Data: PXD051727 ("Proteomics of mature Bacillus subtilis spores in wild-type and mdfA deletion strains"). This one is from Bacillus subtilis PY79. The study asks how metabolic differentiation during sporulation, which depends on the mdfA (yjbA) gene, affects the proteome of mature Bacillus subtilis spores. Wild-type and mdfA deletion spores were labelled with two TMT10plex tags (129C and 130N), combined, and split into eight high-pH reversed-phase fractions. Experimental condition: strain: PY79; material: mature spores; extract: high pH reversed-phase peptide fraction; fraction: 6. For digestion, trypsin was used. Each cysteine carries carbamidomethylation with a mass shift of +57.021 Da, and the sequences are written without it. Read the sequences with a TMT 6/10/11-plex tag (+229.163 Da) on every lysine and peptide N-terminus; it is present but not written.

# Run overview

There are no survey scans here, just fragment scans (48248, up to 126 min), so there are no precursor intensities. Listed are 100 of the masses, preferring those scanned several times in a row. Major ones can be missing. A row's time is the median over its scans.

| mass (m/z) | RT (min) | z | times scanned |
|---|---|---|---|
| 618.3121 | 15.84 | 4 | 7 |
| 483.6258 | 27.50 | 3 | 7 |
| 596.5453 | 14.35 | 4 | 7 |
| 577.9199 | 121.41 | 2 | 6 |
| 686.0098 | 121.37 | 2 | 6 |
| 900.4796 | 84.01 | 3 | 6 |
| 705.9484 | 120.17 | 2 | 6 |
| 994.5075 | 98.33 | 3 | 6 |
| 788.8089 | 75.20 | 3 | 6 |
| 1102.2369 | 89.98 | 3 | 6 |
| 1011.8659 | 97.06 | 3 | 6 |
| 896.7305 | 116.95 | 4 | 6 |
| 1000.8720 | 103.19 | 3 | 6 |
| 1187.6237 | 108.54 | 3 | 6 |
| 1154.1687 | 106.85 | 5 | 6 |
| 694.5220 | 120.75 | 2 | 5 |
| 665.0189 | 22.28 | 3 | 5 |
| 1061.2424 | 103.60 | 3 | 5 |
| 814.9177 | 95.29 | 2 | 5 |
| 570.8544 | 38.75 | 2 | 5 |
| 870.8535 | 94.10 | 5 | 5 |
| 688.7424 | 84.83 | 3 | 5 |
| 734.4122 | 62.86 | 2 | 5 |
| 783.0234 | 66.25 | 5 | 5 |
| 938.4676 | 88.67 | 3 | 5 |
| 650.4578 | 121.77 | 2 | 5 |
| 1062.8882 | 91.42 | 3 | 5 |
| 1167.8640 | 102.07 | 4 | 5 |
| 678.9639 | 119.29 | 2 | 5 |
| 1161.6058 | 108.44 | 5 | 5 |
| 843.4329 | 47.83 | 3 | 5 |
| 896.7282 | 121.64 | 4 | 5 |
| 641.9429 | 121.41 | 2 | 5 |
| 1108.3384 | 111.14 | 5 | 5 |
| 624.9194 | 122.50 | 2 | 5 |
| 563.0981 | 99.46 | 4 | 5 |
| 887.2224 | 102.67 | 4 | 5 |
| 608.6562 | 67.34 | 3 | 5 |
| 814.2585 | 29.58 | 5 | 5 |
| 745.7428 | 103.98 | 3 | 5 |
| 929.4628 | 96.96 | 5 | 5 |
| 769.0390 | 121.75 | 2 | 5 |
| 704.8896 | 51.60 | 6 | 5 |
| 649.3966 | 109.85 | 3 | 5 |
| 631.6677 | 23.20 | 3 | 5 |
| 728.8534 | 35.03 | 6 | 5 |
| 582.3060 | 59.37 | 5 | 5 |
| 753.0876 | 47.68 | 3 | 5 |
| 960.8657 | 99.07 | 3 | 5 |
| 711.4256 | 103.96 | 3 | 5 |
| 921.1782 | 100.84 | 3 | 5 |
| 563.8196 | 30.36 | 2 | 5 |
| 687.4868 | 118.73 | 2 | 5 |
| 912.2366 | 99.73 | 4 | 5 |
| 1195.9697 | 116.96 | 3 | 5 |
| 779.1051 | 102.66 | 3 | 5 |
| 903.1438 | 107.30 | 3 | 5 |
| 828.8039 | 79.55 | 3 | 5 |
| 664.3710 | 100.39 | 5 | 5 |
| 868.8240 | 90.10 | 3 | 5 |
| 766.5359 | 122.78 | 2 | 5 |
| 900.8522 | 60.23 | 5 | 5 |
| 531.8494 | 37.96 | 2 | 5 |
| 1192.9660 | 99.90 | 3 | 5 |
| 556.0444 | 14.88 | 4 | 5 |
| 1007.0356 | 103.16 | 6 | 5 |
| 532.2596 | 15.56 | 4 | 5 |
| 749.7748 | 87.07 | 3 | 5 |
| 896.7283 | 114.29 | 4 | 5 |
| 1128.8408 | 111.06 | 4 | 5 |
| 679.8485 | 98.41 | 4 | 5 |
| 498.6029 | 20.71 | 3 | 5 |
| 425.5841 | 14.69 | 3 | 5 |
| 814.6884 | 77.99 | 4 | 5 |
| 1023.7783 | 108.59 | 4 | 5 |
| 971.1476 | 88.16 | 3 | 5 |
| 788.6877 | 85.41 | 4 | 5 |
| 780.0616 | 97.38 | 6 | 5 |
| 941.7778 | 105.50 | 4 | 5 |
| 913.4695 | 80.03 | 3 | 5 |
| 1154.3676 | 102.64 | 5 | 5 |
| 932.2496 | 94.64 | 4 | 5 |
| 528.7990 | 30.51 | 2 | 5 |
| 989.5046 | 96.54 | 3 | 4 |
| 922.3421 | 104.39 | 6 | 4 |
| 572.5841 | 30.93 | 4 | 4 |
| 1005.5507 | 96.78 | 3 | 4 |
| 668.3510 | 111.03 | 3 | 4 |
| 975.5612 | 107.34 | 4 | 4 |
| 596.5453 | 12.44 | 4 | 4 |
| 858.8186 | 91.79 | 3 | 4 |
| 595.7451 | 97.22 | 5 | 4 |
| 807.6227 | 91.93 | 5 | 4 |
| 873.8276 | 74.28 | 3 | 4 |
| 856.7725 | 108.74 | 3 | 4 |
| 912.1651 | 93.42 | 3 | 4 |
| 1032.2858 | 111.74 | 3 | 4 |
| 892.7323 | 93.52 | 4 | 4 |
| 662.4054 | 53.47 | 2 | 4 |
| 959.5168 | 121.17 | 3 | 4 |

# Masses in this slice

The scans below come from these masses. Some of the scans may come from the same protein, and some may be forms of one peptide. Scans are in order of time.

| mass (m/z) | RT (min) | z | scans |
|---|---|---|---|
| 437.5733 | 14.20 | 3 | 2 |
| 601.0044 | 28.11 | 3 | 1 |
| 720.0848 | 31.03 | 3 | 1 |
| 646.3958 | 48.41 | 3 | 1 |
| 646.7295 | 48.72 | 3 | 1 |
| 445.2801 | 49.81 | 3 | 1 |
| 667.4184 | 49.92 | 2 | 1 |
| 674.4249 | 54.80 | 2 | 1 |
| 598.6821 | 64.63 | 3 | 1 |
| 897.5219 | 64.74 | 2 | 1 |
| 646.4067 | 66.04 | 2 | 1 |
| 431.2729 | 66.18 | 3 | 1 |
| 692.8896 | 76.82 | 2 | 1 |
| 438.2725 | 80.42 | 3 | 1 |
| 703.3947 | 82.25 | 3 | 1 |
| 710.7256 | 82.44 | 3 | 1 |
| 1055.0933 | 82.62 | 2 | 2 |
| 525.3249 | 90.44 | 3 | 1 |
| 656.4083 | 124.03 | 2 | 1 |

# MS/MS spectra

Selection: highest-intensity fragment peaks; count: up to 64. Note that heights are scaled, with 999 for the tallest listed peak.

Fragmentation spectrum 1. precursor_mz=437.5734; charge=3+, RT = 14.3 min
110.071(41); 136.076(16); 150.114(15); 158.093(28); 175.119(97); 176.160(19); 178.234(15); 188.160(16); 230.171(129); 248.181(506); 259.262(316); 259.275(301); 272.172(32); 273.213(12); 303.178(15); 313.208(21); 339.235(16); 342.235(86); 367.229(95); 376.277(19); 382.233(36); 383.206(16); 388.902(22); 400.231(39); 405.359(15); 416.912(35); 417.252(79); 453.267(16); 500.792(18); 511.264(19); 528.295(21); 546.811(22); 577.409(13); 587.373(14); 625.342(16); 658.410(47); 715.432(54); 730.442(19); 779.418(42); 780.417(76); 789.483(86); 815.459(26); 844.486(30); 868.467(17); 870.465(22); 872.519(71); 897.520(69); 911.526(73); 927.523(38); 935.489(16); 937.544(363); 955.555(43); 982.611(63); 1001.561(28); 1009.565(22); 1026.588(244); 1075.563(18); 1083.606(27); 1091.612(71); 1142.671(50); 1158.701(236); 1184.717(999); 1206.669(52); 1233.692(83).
Fragment annotation:
* 175.119 = y(1) +R
* 303.178 = y(3) +AG
* 400.231 = y(4) +P
* 528.295 = y(5) +Q
* 367.229 = b(1) +H
* 158.093 = y(1)-17
* 383.206 = y(4)-17
* 511.264 = y(5)-17
* 339.235 = a(1)
* 110.071 = H immonium
* 230.171 = intact tag
ID: HISTDQPAGR (0.90)
From: GTP cyclohydrolase 1 type 2 homolog (yqfO, P54472)

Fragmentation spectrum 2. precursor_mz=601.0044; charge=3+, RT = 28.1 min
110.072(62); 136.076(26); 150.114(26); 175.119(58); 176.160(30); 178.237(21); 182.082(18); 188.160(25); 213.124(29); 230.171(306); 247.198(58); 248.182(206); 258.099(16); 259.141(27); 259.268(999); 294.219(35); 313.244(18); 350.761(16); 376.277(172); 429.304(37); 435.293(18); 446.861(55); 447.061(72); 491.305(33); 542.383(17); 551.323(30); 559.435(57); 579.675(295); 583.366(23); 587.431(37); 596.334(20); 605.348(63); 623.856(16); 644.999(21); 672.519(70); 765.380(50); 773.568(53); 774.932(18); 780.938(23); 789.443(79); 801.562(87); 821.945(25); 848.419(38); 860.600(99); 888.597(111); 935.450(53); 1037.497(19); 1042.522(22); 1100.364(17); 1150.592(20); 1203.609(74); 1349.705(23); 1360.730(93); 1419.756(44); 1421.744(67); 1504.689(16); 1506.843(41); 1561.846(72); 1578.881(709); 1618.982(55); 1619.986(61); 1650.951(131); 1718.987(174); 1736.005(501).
Fragment annotation:
* 376.277 = y(1) +K
* 491.305 = y(2) +D
* 605.348 = y(3) +N
* 765.380 = y(4) +C
* 587.431 = b(1) +K
* 294.219 = b(1)^2
* 350.761 = b(2)^2 +L
* 801.562 = b(3) +T
* 888.597 = b(4) +S
* 848.419 = y(5)-64
* 935.450 = y(6)-64
* 1360.730 = b(8)-64
* 559.435 = a(1)
* 672.519 = a(2)
* 773.568 = a(3)
* 860.600 = a(4)
* 230.171 = intact tag
ID: KLTSM[Oxidation]CNDK selected as M+1 (0.90)
From: GTP cyclohydrolase 1 type 2 homolog (yqfO, P54472)

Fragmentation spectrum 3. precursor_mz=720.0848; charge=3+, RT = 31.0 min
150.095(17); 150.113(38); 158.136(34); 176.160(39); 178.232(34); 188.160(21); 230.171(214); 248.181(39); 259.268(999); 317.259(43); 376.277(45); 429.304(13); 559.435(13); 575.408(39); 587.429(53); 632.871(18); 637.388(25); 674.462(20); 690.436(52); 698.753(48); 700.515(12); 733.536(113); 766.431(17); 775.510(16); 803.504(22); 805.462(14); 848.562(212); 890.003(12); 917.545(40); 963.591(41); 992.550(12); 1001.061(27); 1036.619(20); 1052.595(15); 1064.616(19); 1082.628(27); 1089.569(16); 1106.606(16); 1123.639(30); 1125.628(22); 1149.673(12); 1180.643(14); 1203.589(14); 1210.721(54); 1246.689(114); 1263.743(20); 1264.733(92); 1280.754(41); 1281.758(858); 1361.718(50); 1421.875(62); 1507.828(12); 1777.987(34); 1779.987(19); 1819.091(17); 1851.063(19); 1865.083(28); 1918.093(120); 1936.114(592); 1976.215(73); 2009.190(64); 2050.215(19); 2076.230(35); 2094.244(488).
Fragment annotation:
* 376.277 = y(1) +K
* 733.536 = y(2) +K
* 848.562 = y(3) +D
* 963.591 = y(4) +N[Deamidated]
* 587.429 = b(1) +K
* 700.515 = b(2) +L
* 1507.828 = y(9)-64
* 1246.689 = b(7)-64
* 1361.718 = b(8)-64
* 559.435 = a(1)
* 698.753 = precursor-64^3
* 230.171 = intact tag
ID: KLTSM[Oxidation]CN[Deamidated]DKK (0.35); none of these (0.65)
From: GTP cyclohydrolase 1 type 2 homolog (yqfO, P54472), if the peptide is right

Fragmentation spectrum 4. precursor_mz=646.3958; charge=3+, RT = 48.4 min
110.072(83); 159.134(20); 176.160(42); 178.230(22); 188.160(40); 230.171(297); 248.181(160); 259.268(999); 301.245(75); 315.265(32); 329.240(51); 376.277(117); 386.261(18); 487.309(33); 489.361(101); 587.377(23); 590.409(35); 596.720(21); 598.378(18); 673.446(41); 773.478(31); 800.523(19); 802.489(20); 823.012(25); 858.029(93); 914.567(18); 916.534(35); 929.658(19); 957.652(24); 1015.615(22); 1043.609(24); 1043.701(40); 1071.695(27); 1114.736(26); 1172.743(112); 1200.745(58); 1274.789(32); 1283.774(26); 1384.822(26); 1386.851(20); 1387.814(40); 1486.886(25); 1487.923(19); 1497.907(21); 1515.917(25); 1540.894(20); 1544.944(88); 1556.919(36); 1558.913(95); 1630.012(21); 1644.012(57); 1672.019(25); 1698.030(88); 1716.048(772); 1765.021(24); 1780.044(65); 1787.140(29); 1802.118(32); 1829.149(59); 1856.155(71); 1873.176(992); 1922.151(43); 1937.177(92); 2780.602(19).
Fragment annotation:
* 376.277 = y(1) +K
* 489.361 = y(2) +L
* 590.409 = y(3) +T
* 329.240 = b(1) +V
* 386.261 = b(2) +G
* 487.309 = b(3) +T
* 957.652 = b(5) +LK
* 1071.695 = b(6) +N
* 1200.745 = b(7) +E
* 673.446 = y(4)-64
* 802.489 = y(5)-64
* 916.534 = y(6)-64
* 1487.923 = y(9)-64
* 1544.944 = y(10)-64
* 1283.774 = b(8)-64
* 1384.822 = b(9)-64
* 1497.907 = b(10)-64
* 301.245 = a(1)
* 929.658 = a(5)
* 1043.701 = a(6)
* 1172.743 = a(7)
* 1937.177 = precursor
* 230.171 = intact tag
ID: VGTLKNEM[Oxidation]TLK (0.90)
From: GTP cyclohydrolase 1 type 2 homolog (yqfO, P54472)

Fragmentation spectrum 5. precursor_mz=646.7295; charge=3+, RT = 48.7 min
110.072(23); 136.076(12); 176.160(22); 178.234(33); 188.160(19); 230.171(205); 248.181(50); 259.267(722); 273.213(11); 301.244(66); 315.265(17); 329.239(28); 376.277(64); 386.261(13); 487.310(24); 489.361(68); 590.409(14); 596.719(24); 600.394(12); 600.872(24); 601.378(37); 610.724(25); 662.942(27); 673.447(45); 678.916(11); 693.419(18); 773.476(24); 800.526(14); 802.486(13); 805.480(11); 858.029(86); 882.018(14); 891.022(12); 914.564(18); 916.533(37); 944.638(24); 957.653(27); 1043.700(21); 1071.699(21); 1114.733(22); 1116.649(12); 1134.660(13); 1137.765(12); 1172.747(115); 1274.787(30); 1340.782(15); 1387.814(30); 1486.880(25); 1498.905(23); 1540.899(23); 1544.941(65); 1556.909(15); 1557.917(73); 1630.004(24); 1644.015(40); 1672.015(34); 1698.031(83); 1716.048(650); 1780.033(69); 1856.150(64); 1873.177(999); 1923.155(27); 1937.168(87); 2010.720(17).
Fragment annotation:
* 376.277 = y(1) +K
* 489.361 = y(2) +L
* 590.409 = y(3) +T
* 329.239 = b(1) +V
* 386.261 = b(2) +G
* 487.310 = b(3) +T
* 600.394 = b(4) +L
* 957.653 = b(5) +K
* 1071.699 = b(6) +N
* 600.872 = b(7)^2 +E
* 673.447 = y(4)-64
* 802.486 = y(5)-64
* 916.533 = y(6)-64
* 1544.941 = y(10)-64
* 301.244 = a(1)
* 1043.700 = a(6)
* 1937.168 = precursor
* 230.171 = intact tag
* 601.378 = b(7)^2+i
ID: VGTLKNEM[Oxidation]TLK selected as M+1 (0.90)
From: GTP cyclohydrolase 1 type 2 homolog (yqfO, P54472)

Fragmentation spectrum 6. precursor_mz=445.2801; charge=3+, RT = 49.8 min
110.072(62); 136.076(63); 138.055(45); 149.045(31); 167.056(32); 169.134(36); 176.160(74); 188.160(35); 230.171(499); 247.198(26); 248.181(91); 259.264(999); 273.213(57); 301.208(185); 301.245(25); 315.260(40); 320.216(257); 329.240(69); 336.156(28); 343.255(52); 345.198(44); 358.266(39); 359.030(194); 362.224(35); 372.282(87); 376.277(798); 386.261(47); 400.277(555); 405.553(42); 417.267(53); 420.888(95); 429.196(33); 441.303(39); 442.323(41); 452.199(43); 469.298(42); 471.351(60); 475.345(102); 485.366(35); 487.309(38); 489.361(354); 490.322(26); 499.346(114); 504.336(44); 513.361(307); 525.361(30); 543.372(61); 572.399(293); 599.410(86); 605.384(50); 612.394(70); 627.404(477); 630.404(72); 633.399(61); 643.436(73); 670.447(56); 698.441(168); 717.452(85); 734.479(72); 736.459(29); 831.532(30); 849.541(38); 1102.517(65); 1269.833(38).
Fragment annotation:
* 376.277 = y(1) +K
* 489.361 = y(2) +I
* 301.208 = b(1) +A
* 400.277 = b(2) +V
* 513.361 = b(3) +I
* 627.404 = b(4) +N
* 698.441 = b(5) +A
* 358.266 = y(1)-18
* 471.351 = y(2)-18
* 572.399 = y(3)-64
* 643.436 = y(4)-64
* 273.213 = a(1)
* 372.282 = a(2)
* 485.366 = a(3)
* 599.410 = a(4)
* 670.447 = a(5)
* 230.171 = intact tag
ID: AVINAM[Oxidation]IK (0.99)
From: GTP cyclohydrolase 1 type 2 homolog (yqfO, P54472)

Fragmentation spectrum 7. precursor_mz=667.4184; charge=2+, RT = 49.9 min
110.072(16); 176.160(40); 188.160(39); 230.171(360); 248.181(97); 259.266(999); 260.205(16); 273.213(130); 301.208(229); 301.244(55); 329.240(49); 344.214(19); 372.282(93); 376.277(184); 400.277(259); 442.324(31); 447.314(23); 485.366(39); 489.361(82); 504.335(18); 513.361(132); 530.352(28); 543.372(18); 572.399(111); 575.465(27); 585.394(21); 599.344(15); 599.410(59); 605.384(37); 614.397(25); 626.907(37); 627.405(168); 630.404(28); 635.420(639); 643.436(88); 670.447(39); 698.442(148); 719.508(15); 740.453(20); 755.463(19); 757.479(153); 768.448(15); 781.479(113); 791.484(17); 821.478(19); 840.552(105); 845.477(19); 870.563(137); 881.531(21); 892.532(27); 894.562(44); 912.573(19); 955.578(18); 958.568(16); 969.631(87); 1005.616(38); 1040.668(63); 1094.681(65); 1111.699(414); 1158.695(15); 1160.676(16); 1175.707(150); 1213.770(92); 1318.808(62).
Same neutral mass as scan 6, in a different charge state and at about the same time. Recurring here: scan 6's b(1), b(2), b(3), b(4), b(5), y(1) and y(2).
Fragment annotation:
* 376.277 = y(1) +K
* 489.361 = y(2) +I
* 821.478 = y(5) +NAM[Oxidation]
* 301.208 = b(1) +A
* 400.277 = b(2) +V
* 513.361 = b(3) +I
* 627.405 = b(4) +N
* 698.442 = b(5) +A
* 845.477 = b(6) +M[Oxidation]
* 958.568 = b(7) +I
* 572.399 = y(3)-64
* 643.436 = y(4)-64
* 757.479 = y(5)-64
* 870.563 = y(6)-64
* 969.631 = y(7)-64
* 781.479 = b(6)-64
* 894.562 = b(7)-64
* 273.213 = a(1)
* 372.282 = a(2)
* 485.366 = a(3)
* 599.410 = a(4)
* 670.447 = a(5)
* 635.420 = precursor-64^2
* 230.171 = intact tag
ID: AVINAM[Oxidation]IK (0.99)
From: GTP cyclohydrolase 1 type 2 homolog (yqfO, P54472)

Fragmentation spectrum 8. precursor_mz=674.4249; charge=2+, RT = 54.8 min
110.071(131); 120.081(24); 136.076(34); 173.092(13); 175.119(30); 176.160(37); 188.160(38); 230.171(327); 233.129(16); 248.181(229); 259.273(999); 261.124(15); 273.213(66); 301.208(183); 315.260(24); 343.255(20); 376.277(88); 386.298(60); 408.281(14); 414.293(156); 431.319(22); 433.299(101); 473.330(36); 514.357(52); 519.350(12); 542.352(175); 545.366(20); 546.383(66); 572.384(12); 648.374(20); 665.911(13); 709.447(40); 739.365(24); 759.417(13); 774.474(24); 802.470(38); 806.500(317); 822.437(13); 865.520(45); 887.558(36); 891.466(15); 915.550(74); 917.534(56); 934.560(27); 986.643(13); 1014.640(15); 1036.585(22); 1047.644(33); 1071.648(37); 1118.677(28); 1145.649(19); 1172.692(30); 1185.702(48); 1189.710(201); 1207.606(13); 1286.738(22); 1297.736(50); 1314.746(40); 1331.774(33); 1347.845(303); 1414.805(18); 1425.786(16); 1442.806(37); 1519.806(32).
Fragment annotation:
* 376.277 = y(1) +K
* 433.299 = y(2) +G
* 546.383 = y(3) +L
* 709.447 = y(4) +Y
* 806.500 = y(5) +P
* 934.560 = y(6) +Q
* 1047.644 = y(7) +I
* 301.208 = b(1) +A
* 414.293 = b(2) +I
* 542.352 = b(3) +Q
* 802.470 = b(5) +PY
* 915.550 = b(6) +L
* 917.534 = y(6)-17
* 273.213 = a(1)
* 386.298 = a(2)
* 514.357 = a(3)
* 774.474 = a(5)
* 887.558 = a(6)
* 665.911 = precursor-17^2
* 1347.845 = precursor
* 136.076 = Y immonium
* 230.171 = intact tag
ID: AIQPYLGK (0.99)
From: Carbamoyl phosphate synthase arginine-specific small chain (carA, P36838)

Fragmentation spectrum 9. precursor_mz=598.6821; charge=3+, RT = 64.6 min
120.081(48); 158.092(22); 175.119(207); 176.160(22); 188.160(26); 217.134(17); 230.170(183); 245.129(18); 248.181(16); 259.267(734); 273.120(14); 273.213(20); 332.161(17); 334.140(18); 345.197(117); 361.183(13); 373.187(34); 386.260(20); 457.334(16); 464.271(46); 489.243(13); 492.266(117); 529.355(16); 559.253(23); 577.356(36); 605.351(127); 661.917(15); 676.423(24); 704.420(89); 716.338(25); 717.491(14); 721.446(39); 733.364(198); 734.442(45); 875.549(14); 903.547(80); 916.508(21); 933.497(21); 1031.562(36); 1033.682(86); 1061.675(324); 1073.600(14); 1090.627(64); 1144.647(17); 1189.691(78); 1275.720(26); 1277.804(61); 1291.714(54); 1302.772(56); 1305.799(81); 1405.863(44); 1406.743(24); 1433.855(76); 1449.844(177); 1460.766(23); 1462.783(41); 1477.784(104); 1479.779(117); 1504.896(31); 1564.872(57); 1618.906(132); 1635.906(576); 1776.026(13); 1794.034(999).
Fragment annotation:
* 175.119 = y(1) +R
* 361.183 = y(3) +AD
* 489.243 = y(4) +Q
* 733.364 = y(6) +PF
* 1090.627 = y(7) +K
* 1189.691 = y(8) +V
* 1302.772 = y(9) +I
* 1449.844 = y(10) +F
* 345.197 = b(1) +D
* 492.266 = b(2) +F
* 605.351 = b(3) +I
* 704.420 = b(4) +V
* 1061.675 = b(5) +K
* 1305.799 = b(7) +PF
* 1433.855 = b(8) +Q
* 1504.896 = b(9) +A
* 158.092 = y(1)-17
* 273.120 = y(2)-17
* 716.338 = y(6)-17
* 1073.600 = y(7)-17
* 464.271 = a(2)
* 577.356 = a(3)
* 676.423 = a(4)
* 1033.682 = a(5)
* 1277.804 = a(7)
* 1405.863 = a(8)
* 1794.034 = precursor
* 373.187 = int(PFQ)
* 559.253 = int(PFQAD)
* 717.491 = int(FIVK)
* 120.081 = F immonium
* 230.170 = intact tag
ID: DFIVKPFQADR (0.99)
From: Chemotaxis protein CheY (cheY, P24072)

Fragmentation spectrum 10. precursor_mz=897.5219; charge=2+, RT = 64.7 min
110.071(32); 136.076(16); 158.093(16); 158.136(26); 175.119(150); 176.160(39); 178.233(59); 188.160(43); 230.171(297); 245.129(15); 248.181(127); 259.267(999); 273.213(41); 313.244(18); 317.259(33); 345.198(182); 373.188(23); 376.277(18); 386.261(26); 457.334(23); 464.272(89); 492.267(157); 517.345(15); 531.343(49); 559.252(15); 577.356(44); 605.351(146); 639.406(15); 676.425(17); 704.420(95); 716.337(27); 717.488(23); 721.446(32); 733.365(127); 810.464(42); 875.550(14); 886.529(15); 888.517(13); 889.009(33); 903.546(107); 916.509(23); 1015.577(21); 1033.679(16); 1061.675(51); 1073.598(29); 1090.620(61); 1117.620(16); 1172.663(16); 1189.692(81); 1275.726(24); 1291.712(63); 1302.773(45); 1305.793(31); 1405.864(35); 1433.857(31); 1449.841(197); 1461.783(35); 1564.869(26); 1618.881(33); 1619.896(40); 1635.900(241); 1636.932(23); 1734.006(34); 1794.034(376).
Same neutral mass as scan 9, in a different charge state and at about the same time. Shared peaks include that scan's b(7), b(8), y(1), y(6), y(7), y(8), y(9) and y(10).
Fragment annotation:
* 175.119 = y(1) +R
* 733.365 = y(6)
* 1090.620 = y(7) +K
* 1189.692 = y(8) +V
* 1302.773 = y(9) +I
* 1449.841 = y(10) +F
* 345.198 = b(1) +D
* 492.267 = b(2) +F
* 605.351 = b(3) +I
* 704.420 = b(4) +V
* 1061.675 = b(5) +K
* 531.343 = b(5)^2
* 1305.793 = b(7) +PF
* 1433.857 = b(8) +Q
* 810.464 = b(10)^2 +AD
* 158.093 = y(1)-17
* 716.337 = y(6)-17
* 1073.598 = y(7)-17
* 1172.663 = y(8)-17
* 464.272 = a(2)
* 577.356 = a(3)
* 676.425 = a(4)
* 1033.679 = a(5)
* 1405.864 = a(8)
* 888.517 = precursor-18^2
* 889.009 = precursor-17^2
* 1794.034 = precursor
* 373.188 = int(PFQ)
* 559.252 = int(PFQAD)
* 717.488 = int(FIVK)
* 230.171 = intact tag
ID: DFIVKPFQADR (0.99)
From: Chemotaxis protein CheY (cheY, P24072)

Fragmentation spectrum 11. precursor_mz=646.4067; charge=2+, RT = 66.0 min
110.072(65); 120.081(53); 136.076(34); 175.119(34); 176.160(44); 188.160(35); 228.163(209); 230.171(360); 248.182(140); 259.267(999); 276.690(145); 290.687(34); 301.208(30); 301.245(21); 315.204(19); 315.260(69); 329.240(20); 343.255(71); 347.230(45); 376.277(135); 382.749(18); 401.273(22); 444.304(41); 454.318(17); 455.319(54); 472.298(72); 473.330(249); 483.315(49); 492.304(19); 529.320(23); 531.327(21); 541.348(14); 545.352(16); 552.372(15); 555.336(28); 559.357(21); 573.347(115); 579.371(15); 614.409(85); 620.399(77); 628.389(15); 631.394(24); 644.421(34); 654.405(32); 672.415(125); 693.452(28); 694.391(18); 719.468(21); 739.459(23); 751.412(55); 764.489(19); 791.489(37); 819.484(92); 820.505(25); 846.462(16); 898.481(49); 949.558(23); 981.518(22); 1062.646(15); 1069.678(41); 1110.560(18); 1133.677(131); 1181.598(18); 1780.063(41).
Fragment annotation:
* 376.277 = y(1) +K
* 473.330 = y(2) +P
* 620.399 = y(3) +F
* 719.468 = y(4) +V
* 949.558 = y(6) +ET
* 343.255 = b(1) +L
* 472.298 = b(2) +E
* 573.347 = b(3) +T
* 672.415 = b(4) +V
* 819.484 = b(5) +F
* 455.319 = y(2)-18
* 555.336 = b(3)-18
* 654.405 = b(4)-18
* 315.260 = a(1)
* 444.304 = a(2)
* 545.352 = a(3)
* 644.421 = a(4)
* 791.489 = a(5)
* 120.081 = F immonium
* 230.171 = intact tag
ID: LETVFPK (0.99)
From: GTP cyclohydrolase 1 type 2 homolog (yqfO, P54472)

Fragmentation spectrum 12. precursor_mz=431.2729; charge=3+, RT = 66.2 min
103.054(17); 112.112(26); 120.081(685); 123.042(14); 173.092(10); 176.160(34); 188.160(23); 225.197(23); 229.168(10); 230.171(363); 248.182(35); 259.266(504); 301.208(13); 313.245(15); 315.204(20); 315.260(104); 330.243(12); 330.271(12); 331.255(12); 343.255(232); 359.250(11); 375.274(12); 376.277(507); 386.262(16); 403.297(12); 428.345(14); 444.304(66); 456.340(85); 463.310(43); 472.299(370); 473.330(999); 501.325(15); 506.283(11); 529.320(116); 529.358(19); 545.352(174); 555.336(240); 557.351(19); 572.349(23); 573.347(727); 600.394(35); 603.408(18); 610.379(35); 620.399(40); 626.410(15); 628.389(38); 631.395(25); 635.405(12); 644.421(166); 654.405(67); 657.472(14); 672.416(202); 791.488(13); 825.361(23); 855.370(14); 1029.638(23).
The same neutral mass as scan 11, in a different charge state and at about the same time. Shared peaks include scan 11's b(1), b(2), b(3), b(4), y(1), y(2) and y(3).
Fragment annotation:
* 376.277 = y(1) +K
* 473.330 = y(2) +P
* 620.399 = y(3) +F
* 343.255 = b(1) +L
* 472.299 = b(2) +E
* 573.347 = b(3) +T
* 672.416 = b(4) +V
* 359.250 = y(1)-17
* 555.336 = b(3)-18
* 654.405 = b(4)-18
* 315.260 = a(1)
* 444.304 = a(2)
* 545.352 = a(3)
* 644.421 = a(4)
* 120.081 = F immonium
* 230.171 = intact tag
ID: LETVFPK (0.99)
From: GTP cyclohydrolase 1 type 2 homolog (yqfO, P54472)

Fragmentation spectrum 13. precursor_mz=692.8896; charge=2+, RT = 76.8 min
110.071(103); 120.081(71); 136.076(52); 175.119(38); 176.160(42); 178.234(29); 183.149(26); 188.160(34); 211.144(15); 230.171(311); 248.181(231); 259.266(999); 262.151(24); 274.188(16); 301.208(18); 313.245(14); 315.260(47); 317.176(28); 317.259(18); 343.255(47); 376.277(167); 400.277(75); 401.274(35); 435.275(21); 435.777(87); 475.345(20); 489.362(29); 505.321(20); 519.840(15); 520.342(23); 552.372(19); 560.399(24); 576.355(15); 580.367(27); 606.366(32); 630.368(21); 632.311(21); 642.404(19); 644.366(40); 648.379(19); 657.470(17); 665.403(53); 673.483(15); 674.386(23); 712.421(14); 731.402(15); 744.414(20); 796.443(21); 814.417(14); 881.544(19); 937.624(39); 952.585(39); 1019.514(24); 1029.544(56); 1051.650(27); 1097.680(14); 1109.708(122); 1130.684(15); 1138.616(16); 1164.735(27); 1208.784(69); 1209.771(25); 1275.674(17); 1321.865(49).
Fragment annotation: nothing assigned
ID: unknown

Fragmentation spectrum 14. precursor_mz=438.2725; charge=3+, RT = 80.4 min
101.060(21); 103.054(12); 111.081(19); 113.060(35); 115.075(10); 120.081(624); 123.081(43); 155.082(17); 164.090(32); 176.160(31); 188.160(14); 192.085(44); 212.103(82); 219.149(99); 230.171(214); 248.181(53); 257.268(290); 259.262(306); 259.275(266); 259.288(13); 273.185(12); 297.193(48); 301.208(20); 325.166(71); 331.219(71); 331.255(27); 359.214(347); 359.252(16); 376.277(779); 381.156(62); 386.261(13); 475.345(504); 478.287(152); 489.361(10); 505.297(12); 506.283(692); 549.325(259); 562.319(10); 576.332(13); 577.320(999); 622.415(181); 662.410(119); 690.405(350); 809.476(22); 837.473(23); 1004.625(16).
Fragment annotation:
* 376.277 = y(1) +K
* 475.345 = y(2) +V
* 622.415 = y(3) +F
* 359.214 = b(1) +E
* 506.283 = b(2) +F
* 577.320 = b(3) +A
* 690.405 = b(4) +L
* 837.473 = b(5) +F
* 359.252 = y(1)-17
* 331.219 = a(1)
* 478.287 = a(2)
* 549.325 = a(3)
* 662.410 = a(4)
* 809.476 = a(5)
* 120.081 = F immonium
* 230.171 = intact tag
ID: EFALFVK selected as M+1 (0.99)
From: GTP cyclohydrolase 1 type 2 homolog (yqfO, P54472)

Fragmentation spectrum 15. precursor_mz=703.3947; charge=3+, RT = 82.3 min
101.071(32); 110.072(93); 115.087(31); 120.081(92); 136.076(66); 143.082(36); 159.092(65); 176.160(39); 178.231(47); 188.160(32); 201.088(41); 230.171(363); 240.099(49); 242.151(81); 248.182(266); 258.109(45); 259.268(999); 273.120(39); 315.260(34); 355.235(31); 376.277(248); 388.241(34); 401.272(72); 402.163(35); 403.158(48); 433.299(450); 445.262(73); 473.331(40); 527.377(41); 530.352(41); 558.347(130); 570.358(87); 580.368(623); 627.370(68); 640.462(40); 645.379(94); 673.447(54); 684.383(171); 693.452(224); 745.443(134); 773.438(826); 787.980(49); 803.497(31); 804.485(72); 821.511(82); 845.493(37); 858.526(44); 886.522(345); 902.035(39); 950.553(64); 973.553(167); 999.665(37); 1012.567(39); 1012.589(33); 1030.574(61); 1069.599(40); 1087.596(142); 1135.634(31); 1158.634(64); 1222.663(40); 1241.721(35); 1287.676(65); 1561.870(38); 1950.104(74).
Fragment annotation:
* 376.277 = y(1) +K
* 433.299 = y(2) +G
* 580.368 = y(3) +F
* 693.452 = y(4) +L
* 821.511 = y(5) +Q
* 950.553 = y(6) +E
* 1135.634 = y(9) +GGA
* 1222.663 = y(10) +S
* 388.241 = b(2) +SA
* 445.262 = b(3) +G
* 558.347 = b(4) +L
* 645.379 = b(5) +S
* 773.438 = b(7) +GA
* 886.522 = b(8) +I
* 973.553 = b(9) +S
* 1030.574 = b(10) +G
* 1087.596 = b(11) +G
* 1158.634 = b(12) +A
* 1287.676 = b(13) +E
* 804.485 = y(5)-17
* 627.370 = b(5)-18
* 684.383 = b(6)-18
* 1012.567 = b(10)-18
* 530.352 = a(4)
* 745.443 = a(7)
* 858.526 = a(8)
* 201.088 = int(AE)
* 240.099 = int(EQ-18)
* 242.151 = int(QL)
* 258.109 = int(EQ)
* 273.120 = int(SGGA)
* 101.071 = Q immonium
* 120.081 = F immonium
* 230.171 = intact tag
ID: SAGLSGAISGGAEQLFGK (0.99)
From: Probable protein-export membrane protein SecG (secG, O32233)

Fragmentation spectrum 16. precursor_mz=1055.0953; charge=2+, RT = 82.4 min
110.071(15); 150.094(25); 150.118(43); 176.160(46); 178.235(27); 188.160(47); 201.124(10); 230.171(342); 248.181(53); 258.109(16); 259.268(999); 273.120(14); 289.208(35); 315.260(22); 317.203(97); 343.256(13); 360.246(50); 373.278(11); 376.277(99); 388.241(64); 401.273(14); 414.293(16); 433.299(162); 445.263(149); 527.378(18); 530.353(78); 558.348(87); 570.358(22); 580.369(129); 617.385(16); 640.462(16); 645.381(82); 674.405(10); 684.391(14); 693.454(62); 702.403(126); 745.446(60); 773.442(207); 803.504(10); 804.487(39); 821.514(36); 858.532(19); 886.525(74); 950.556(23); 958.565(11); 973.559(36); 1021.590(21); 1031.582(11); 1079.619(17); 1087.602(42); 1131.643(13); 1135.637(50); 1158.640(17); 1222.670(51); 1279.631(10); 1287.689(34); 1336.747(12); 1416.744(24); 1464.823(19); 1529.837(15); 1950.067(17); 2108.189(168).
Fragment annotation:
* 376.277 = y(1) +K
* 433.299 = y(2) +G
* 580.369 = y(3) +F
* 693.454 = y(4) +L
* 821.514 = y(5) +Q
* 950.556 = y(6) +E
* 1021.590 = y(7) +A
* 1135.637 = y(9) +GG
* 1222.670 = y(10) +S
* 317.203 = b(1) +S
* 388.241 = b(2) +A
* 445.263 = b(3) +G
* 558.348 = b(4) +L
* 645.381 = b(5) +S
* 702.403 = b(6) +G
* 773.442 = b(7) +A
* 886.525 = b(8) +I
* 973.559 = b(9) +S
* 1087.602 = b(11) +GG
* 1158.640 = b(12) +A
* 1287.689 = b(13) +E
* 804.487 = y(5)-17
* 684.391 = b(6)-18
* 289.208 = a(1)
* 360.246 = a(2)
* 530.353 = a(4)
* 617.385 = a(5)
* 674.405 = a(6)
* 745.446 = a(7)
* 858.532 = a(8)
* 2108.189 = precursor
* 201.124 = int(LS)
* 258.109 = int(EQ)
* 273.120 = int(SGGA)
* 230.171 = intact tag
ID: SAGLSGAISGGAEQLFGK selected as M+1 (0.99)
From: Probable protein-export membrane protein SecG (secG, O32233)

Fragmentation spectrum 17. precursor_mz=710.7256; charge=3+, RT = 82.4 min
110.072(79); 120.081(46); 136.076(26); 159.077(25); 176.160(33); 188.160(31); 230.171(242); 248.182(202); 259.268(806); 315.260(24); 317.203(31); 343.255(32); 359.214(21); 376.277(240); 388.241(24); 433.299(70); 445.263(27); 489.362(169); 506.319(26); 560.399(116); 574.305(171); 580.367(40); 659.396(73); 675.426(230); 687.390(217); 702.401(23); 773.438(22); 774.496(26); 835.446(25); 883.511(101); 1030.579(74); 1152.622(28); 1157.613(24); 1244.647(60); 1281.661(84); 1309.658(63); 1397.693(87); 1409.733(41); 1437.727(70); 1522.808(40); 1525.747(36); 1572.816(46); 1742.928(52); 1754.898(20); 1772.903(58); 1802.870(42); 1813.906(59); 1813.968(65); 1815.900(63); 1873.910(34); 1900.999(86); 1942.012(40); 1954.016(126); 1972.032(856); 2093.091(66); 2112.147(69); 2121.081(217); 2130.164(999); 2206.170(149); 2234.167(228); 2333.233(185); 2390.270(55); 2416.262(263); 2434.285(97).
Fragment annotation:
* 376.277 = y(1) +K
* 433.299 = y(2) +G
* 580.367 = y(3) +F
* 1157.613 = y(9)
* 1244.647 = y(10) +S
* 1572.816 = y(14)
* 1742.928 = y(16) +GL
* 1813.968 = y(17) +A
* 317.203 = b(1) +S
* 388.241 = b(2) +A
* 445.263 = b(3) +G
* 702.401 = b(6) +LSG
* 773.438 = b(7) +A
* 1030.579 = b(10) +ISG
* 1309.658 = b(13) +GAE[Cation:Na]
* 1437.727 = b(14) +Q
* 1754.898 = b(17) +LFG
* 1281.661 = a(13)
* 1409.733 = a(14)
* 2130.164 = precursor
* 120.081 = F immonium
* 230.171 = intact tag
ID: SAGLSGAISGGAEQLFGK plus a sodium ion in place of a proton (+21.982 Da), site not determined (0.40); none of these (0.60)
From: Probable protein-export membrane protein SecG (secG, O32233), if the peptide is right

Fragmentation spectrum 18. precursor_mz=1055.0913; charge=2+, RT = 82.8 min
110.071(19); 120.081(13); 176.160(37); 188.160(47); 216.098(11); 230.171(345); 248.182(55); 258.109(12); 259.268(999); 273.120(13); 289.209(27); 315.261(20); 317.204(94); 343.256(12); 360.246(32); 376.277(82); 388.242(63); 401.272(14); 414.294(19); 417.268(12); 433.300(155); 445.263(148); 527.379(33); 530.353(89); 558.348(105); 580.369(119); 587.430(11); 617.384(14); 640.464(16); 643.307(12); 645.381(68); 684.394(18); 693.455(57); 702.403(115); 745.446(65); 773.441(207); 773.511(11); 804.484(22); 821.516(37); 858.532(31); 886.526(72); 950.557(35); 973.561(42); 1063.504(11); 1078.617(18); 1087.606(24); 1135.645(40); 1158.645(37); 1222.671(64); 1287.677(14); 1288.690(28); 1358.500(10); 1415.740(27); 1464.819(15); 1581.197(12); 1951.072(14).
Fragment annotation:
* 376.277 = y(1) +K
* 433.300 = y(2) +G
* 580.369 = y(3) +F
* 693.455 = y(4) +L
* 821.516 = y(5) +Q
* 950.557 = y(6) +E
* 1078.617 = y(8) +GA
* 1135.645 = y(9) +G
* 1222.671 = y(10) +S
* 317.204 = b(1) +S
* 388.242 = b(2) +A
* 445.263 = b(3) +G
* 558.348 = b(4) +L
* 645.381 = b(5) +S
* 702.403 = b(6) +G
* 773.441 = b(7) +A
* 886.526 = b(8) +I
* 973.561 = b(9) +S
* 1087.606 = b(11) +GG
* 1158.645 = b(12) +A
* 1287.677 = b(13) +E
* 1415.740 = b(14) +Q
* 804.484 = y(5)-17
* 684.394 = b(6)-18
* 289.209 = a(1)
* 360.246 = a(2)
* 417.268 = a(3)
* 530.353 = a(4)
* 617.384 = a(5)
* 745.446 = a(7)
* 858.532 = a(8)
* 216.098 = int(SGA)
* 258.109 = int(EQ)
* 273.120 = int(SGGA)
* 120.081 = F immonium
* 230.171 = intact tag
* 1288.690 = b(13)+i
ID: SAGLSGAISGGAEQLFGK selected as M+1 (0.99)
From: Probable protein-export membrane protein SecG (secG, O32233)

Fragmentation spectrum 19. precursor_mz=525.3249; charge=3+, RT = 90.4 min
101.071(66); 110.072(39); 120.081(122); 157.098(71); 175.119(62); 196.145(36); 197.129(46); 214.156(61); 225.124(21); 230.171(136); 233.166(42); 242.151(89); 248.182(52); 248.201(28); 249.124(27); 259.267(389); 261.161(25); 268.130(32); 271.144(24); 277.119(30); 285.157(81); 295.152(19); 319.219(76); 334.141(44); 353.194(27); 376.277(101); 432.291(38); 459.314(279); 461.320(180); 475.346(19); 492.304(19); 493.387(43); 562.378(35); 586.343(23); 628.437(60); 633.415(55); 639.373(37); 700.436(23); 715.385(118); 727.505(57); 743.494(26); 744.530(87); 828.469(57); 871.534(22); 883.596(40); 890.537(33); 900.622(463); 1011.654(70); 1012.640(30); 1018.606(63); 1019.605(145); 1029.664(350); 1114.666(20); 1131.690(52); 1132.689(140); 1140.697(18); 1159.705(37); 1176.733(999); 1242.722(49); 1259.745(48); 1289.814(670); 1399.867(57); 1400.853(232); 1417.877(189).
Fragment annotation: nothing assigned
ID: no peptide assigned

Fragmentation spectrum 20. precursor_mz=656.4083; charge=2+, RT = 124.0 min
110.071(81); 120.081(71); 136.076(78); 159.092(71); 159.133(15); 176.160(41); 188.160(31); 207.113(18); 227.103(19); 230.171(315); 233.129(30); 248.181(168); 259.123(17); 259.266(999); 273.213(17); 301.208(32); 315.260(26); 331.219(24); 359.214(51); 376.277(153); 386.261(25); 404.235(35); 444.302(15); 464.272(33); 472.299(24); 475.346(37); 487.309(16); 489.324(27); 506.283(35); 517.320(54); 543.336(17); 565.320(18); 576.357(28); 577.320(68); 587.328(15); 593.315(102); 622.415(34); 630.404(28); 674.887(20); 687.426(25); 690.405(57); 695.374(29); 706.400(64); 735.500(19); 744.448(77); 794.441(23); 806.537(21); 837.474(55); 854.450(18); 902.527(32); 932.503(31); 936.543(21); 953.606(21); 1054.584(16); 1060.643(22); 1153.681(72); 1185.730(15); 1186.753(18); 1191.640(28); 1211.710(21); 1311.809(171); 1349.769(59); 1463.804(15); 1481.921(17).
Fragment annotation:
* 376.277 = y(1) +K
* 475.346 = y(2) +V
* 622.415 = y(3) +F
* 735.500 = y(4) +L
* 806.537 = y(5) +A
* 953.606 = y(6) +F
* 359.214 = b(1) +E
* 506.283 = b(2) +F
* 577.320 = b(3) +A
* 690.405 = b(4) +L
* 837.474 = b(5) +F
* 936.543 = b(6) +V
* 331.219 = a(1)
* 1311.809 = precursor
* 120.081 = F immonium
* 230.171 = intact tag
ID: EFALFVK (0.99)
From: GTP cyclohydrolase 1 type 2 homolog (yqfO, P54472)

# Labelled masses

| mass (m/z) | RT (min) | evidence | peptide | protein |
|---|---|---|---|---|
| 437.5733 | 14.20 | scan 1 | HISTDQPAGR | yqfO |
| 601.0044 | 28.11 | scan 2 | KLTSM[Oxidation]CNDK selected as M+1 | yqfO |
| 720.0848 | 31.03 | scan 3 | KLTSM[Oxidation]CN[Deamidated]DKK (only a guess) | yqfO, if the peptide is right |
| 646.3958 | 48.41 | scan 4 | VGTLKNEM[Oxidation]TLK | yqfO |
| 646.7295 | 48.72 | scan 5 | VGTLKNEM[Oxidation]TLK selected as M+1 | yqfO |
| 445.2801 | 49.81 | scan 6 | AVINAM[Oxidation]IK | yqfO |
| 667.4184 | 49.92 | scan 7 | AVINAM[Oxidation]IK | yqfO |
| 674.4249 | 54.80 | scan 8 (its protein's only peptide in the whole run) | AIQPYLGK | carA (rests on one peptide) |
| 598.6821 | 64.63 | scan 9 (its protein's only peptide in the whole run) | DFIVKPFQADR | cheY (rests on one peptide) |
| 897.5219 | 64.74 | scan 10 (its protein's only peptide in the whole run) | DFIVKPFQADR | cheY (rests on one peptide) |
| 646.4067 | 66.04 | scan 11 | LETVFPK | yqfO |
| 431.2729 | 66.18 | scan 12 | LETVFPK | yqfO |
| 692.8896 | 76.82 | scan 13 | not assigned | - |
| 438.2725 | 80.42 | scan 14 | EFALFVK selected as M+1 | yqfO |
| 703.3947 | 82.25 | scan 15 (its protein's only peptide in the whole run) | SAGLSGAISGGAEQLFGK | secG (rests on one peptide) |
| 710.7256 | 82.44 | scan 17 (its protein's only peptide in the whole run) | SAGLSGAISGGAEQLFGK with a sodium ion in place of a proton (+21.982 Da) (unlocalised) (only a guess) | secG, if the peptide is right (rests on one peptide) |
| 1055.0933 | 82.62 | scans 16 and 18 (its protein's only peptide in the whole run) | SAGLSGAISGGAEQLFGK selected as M+1 | secG (rests on one peptide) |
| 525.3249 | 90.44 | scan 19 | not assigned | - |
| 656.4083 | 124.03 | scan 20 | EFALFVK | yqfO |

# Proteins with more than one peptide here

- Scans 1, 2, 4, 5, 6, 7, 11, 12, 14 and 20: 6 peptides of GTP cyclohydrolase 1 type 2 homolog (yqfO, P54472). These scans cover residues 78-87, 204-210, 215-222, 248-265 and 346-354 of its 373 residues. Scan 3 may belong here too.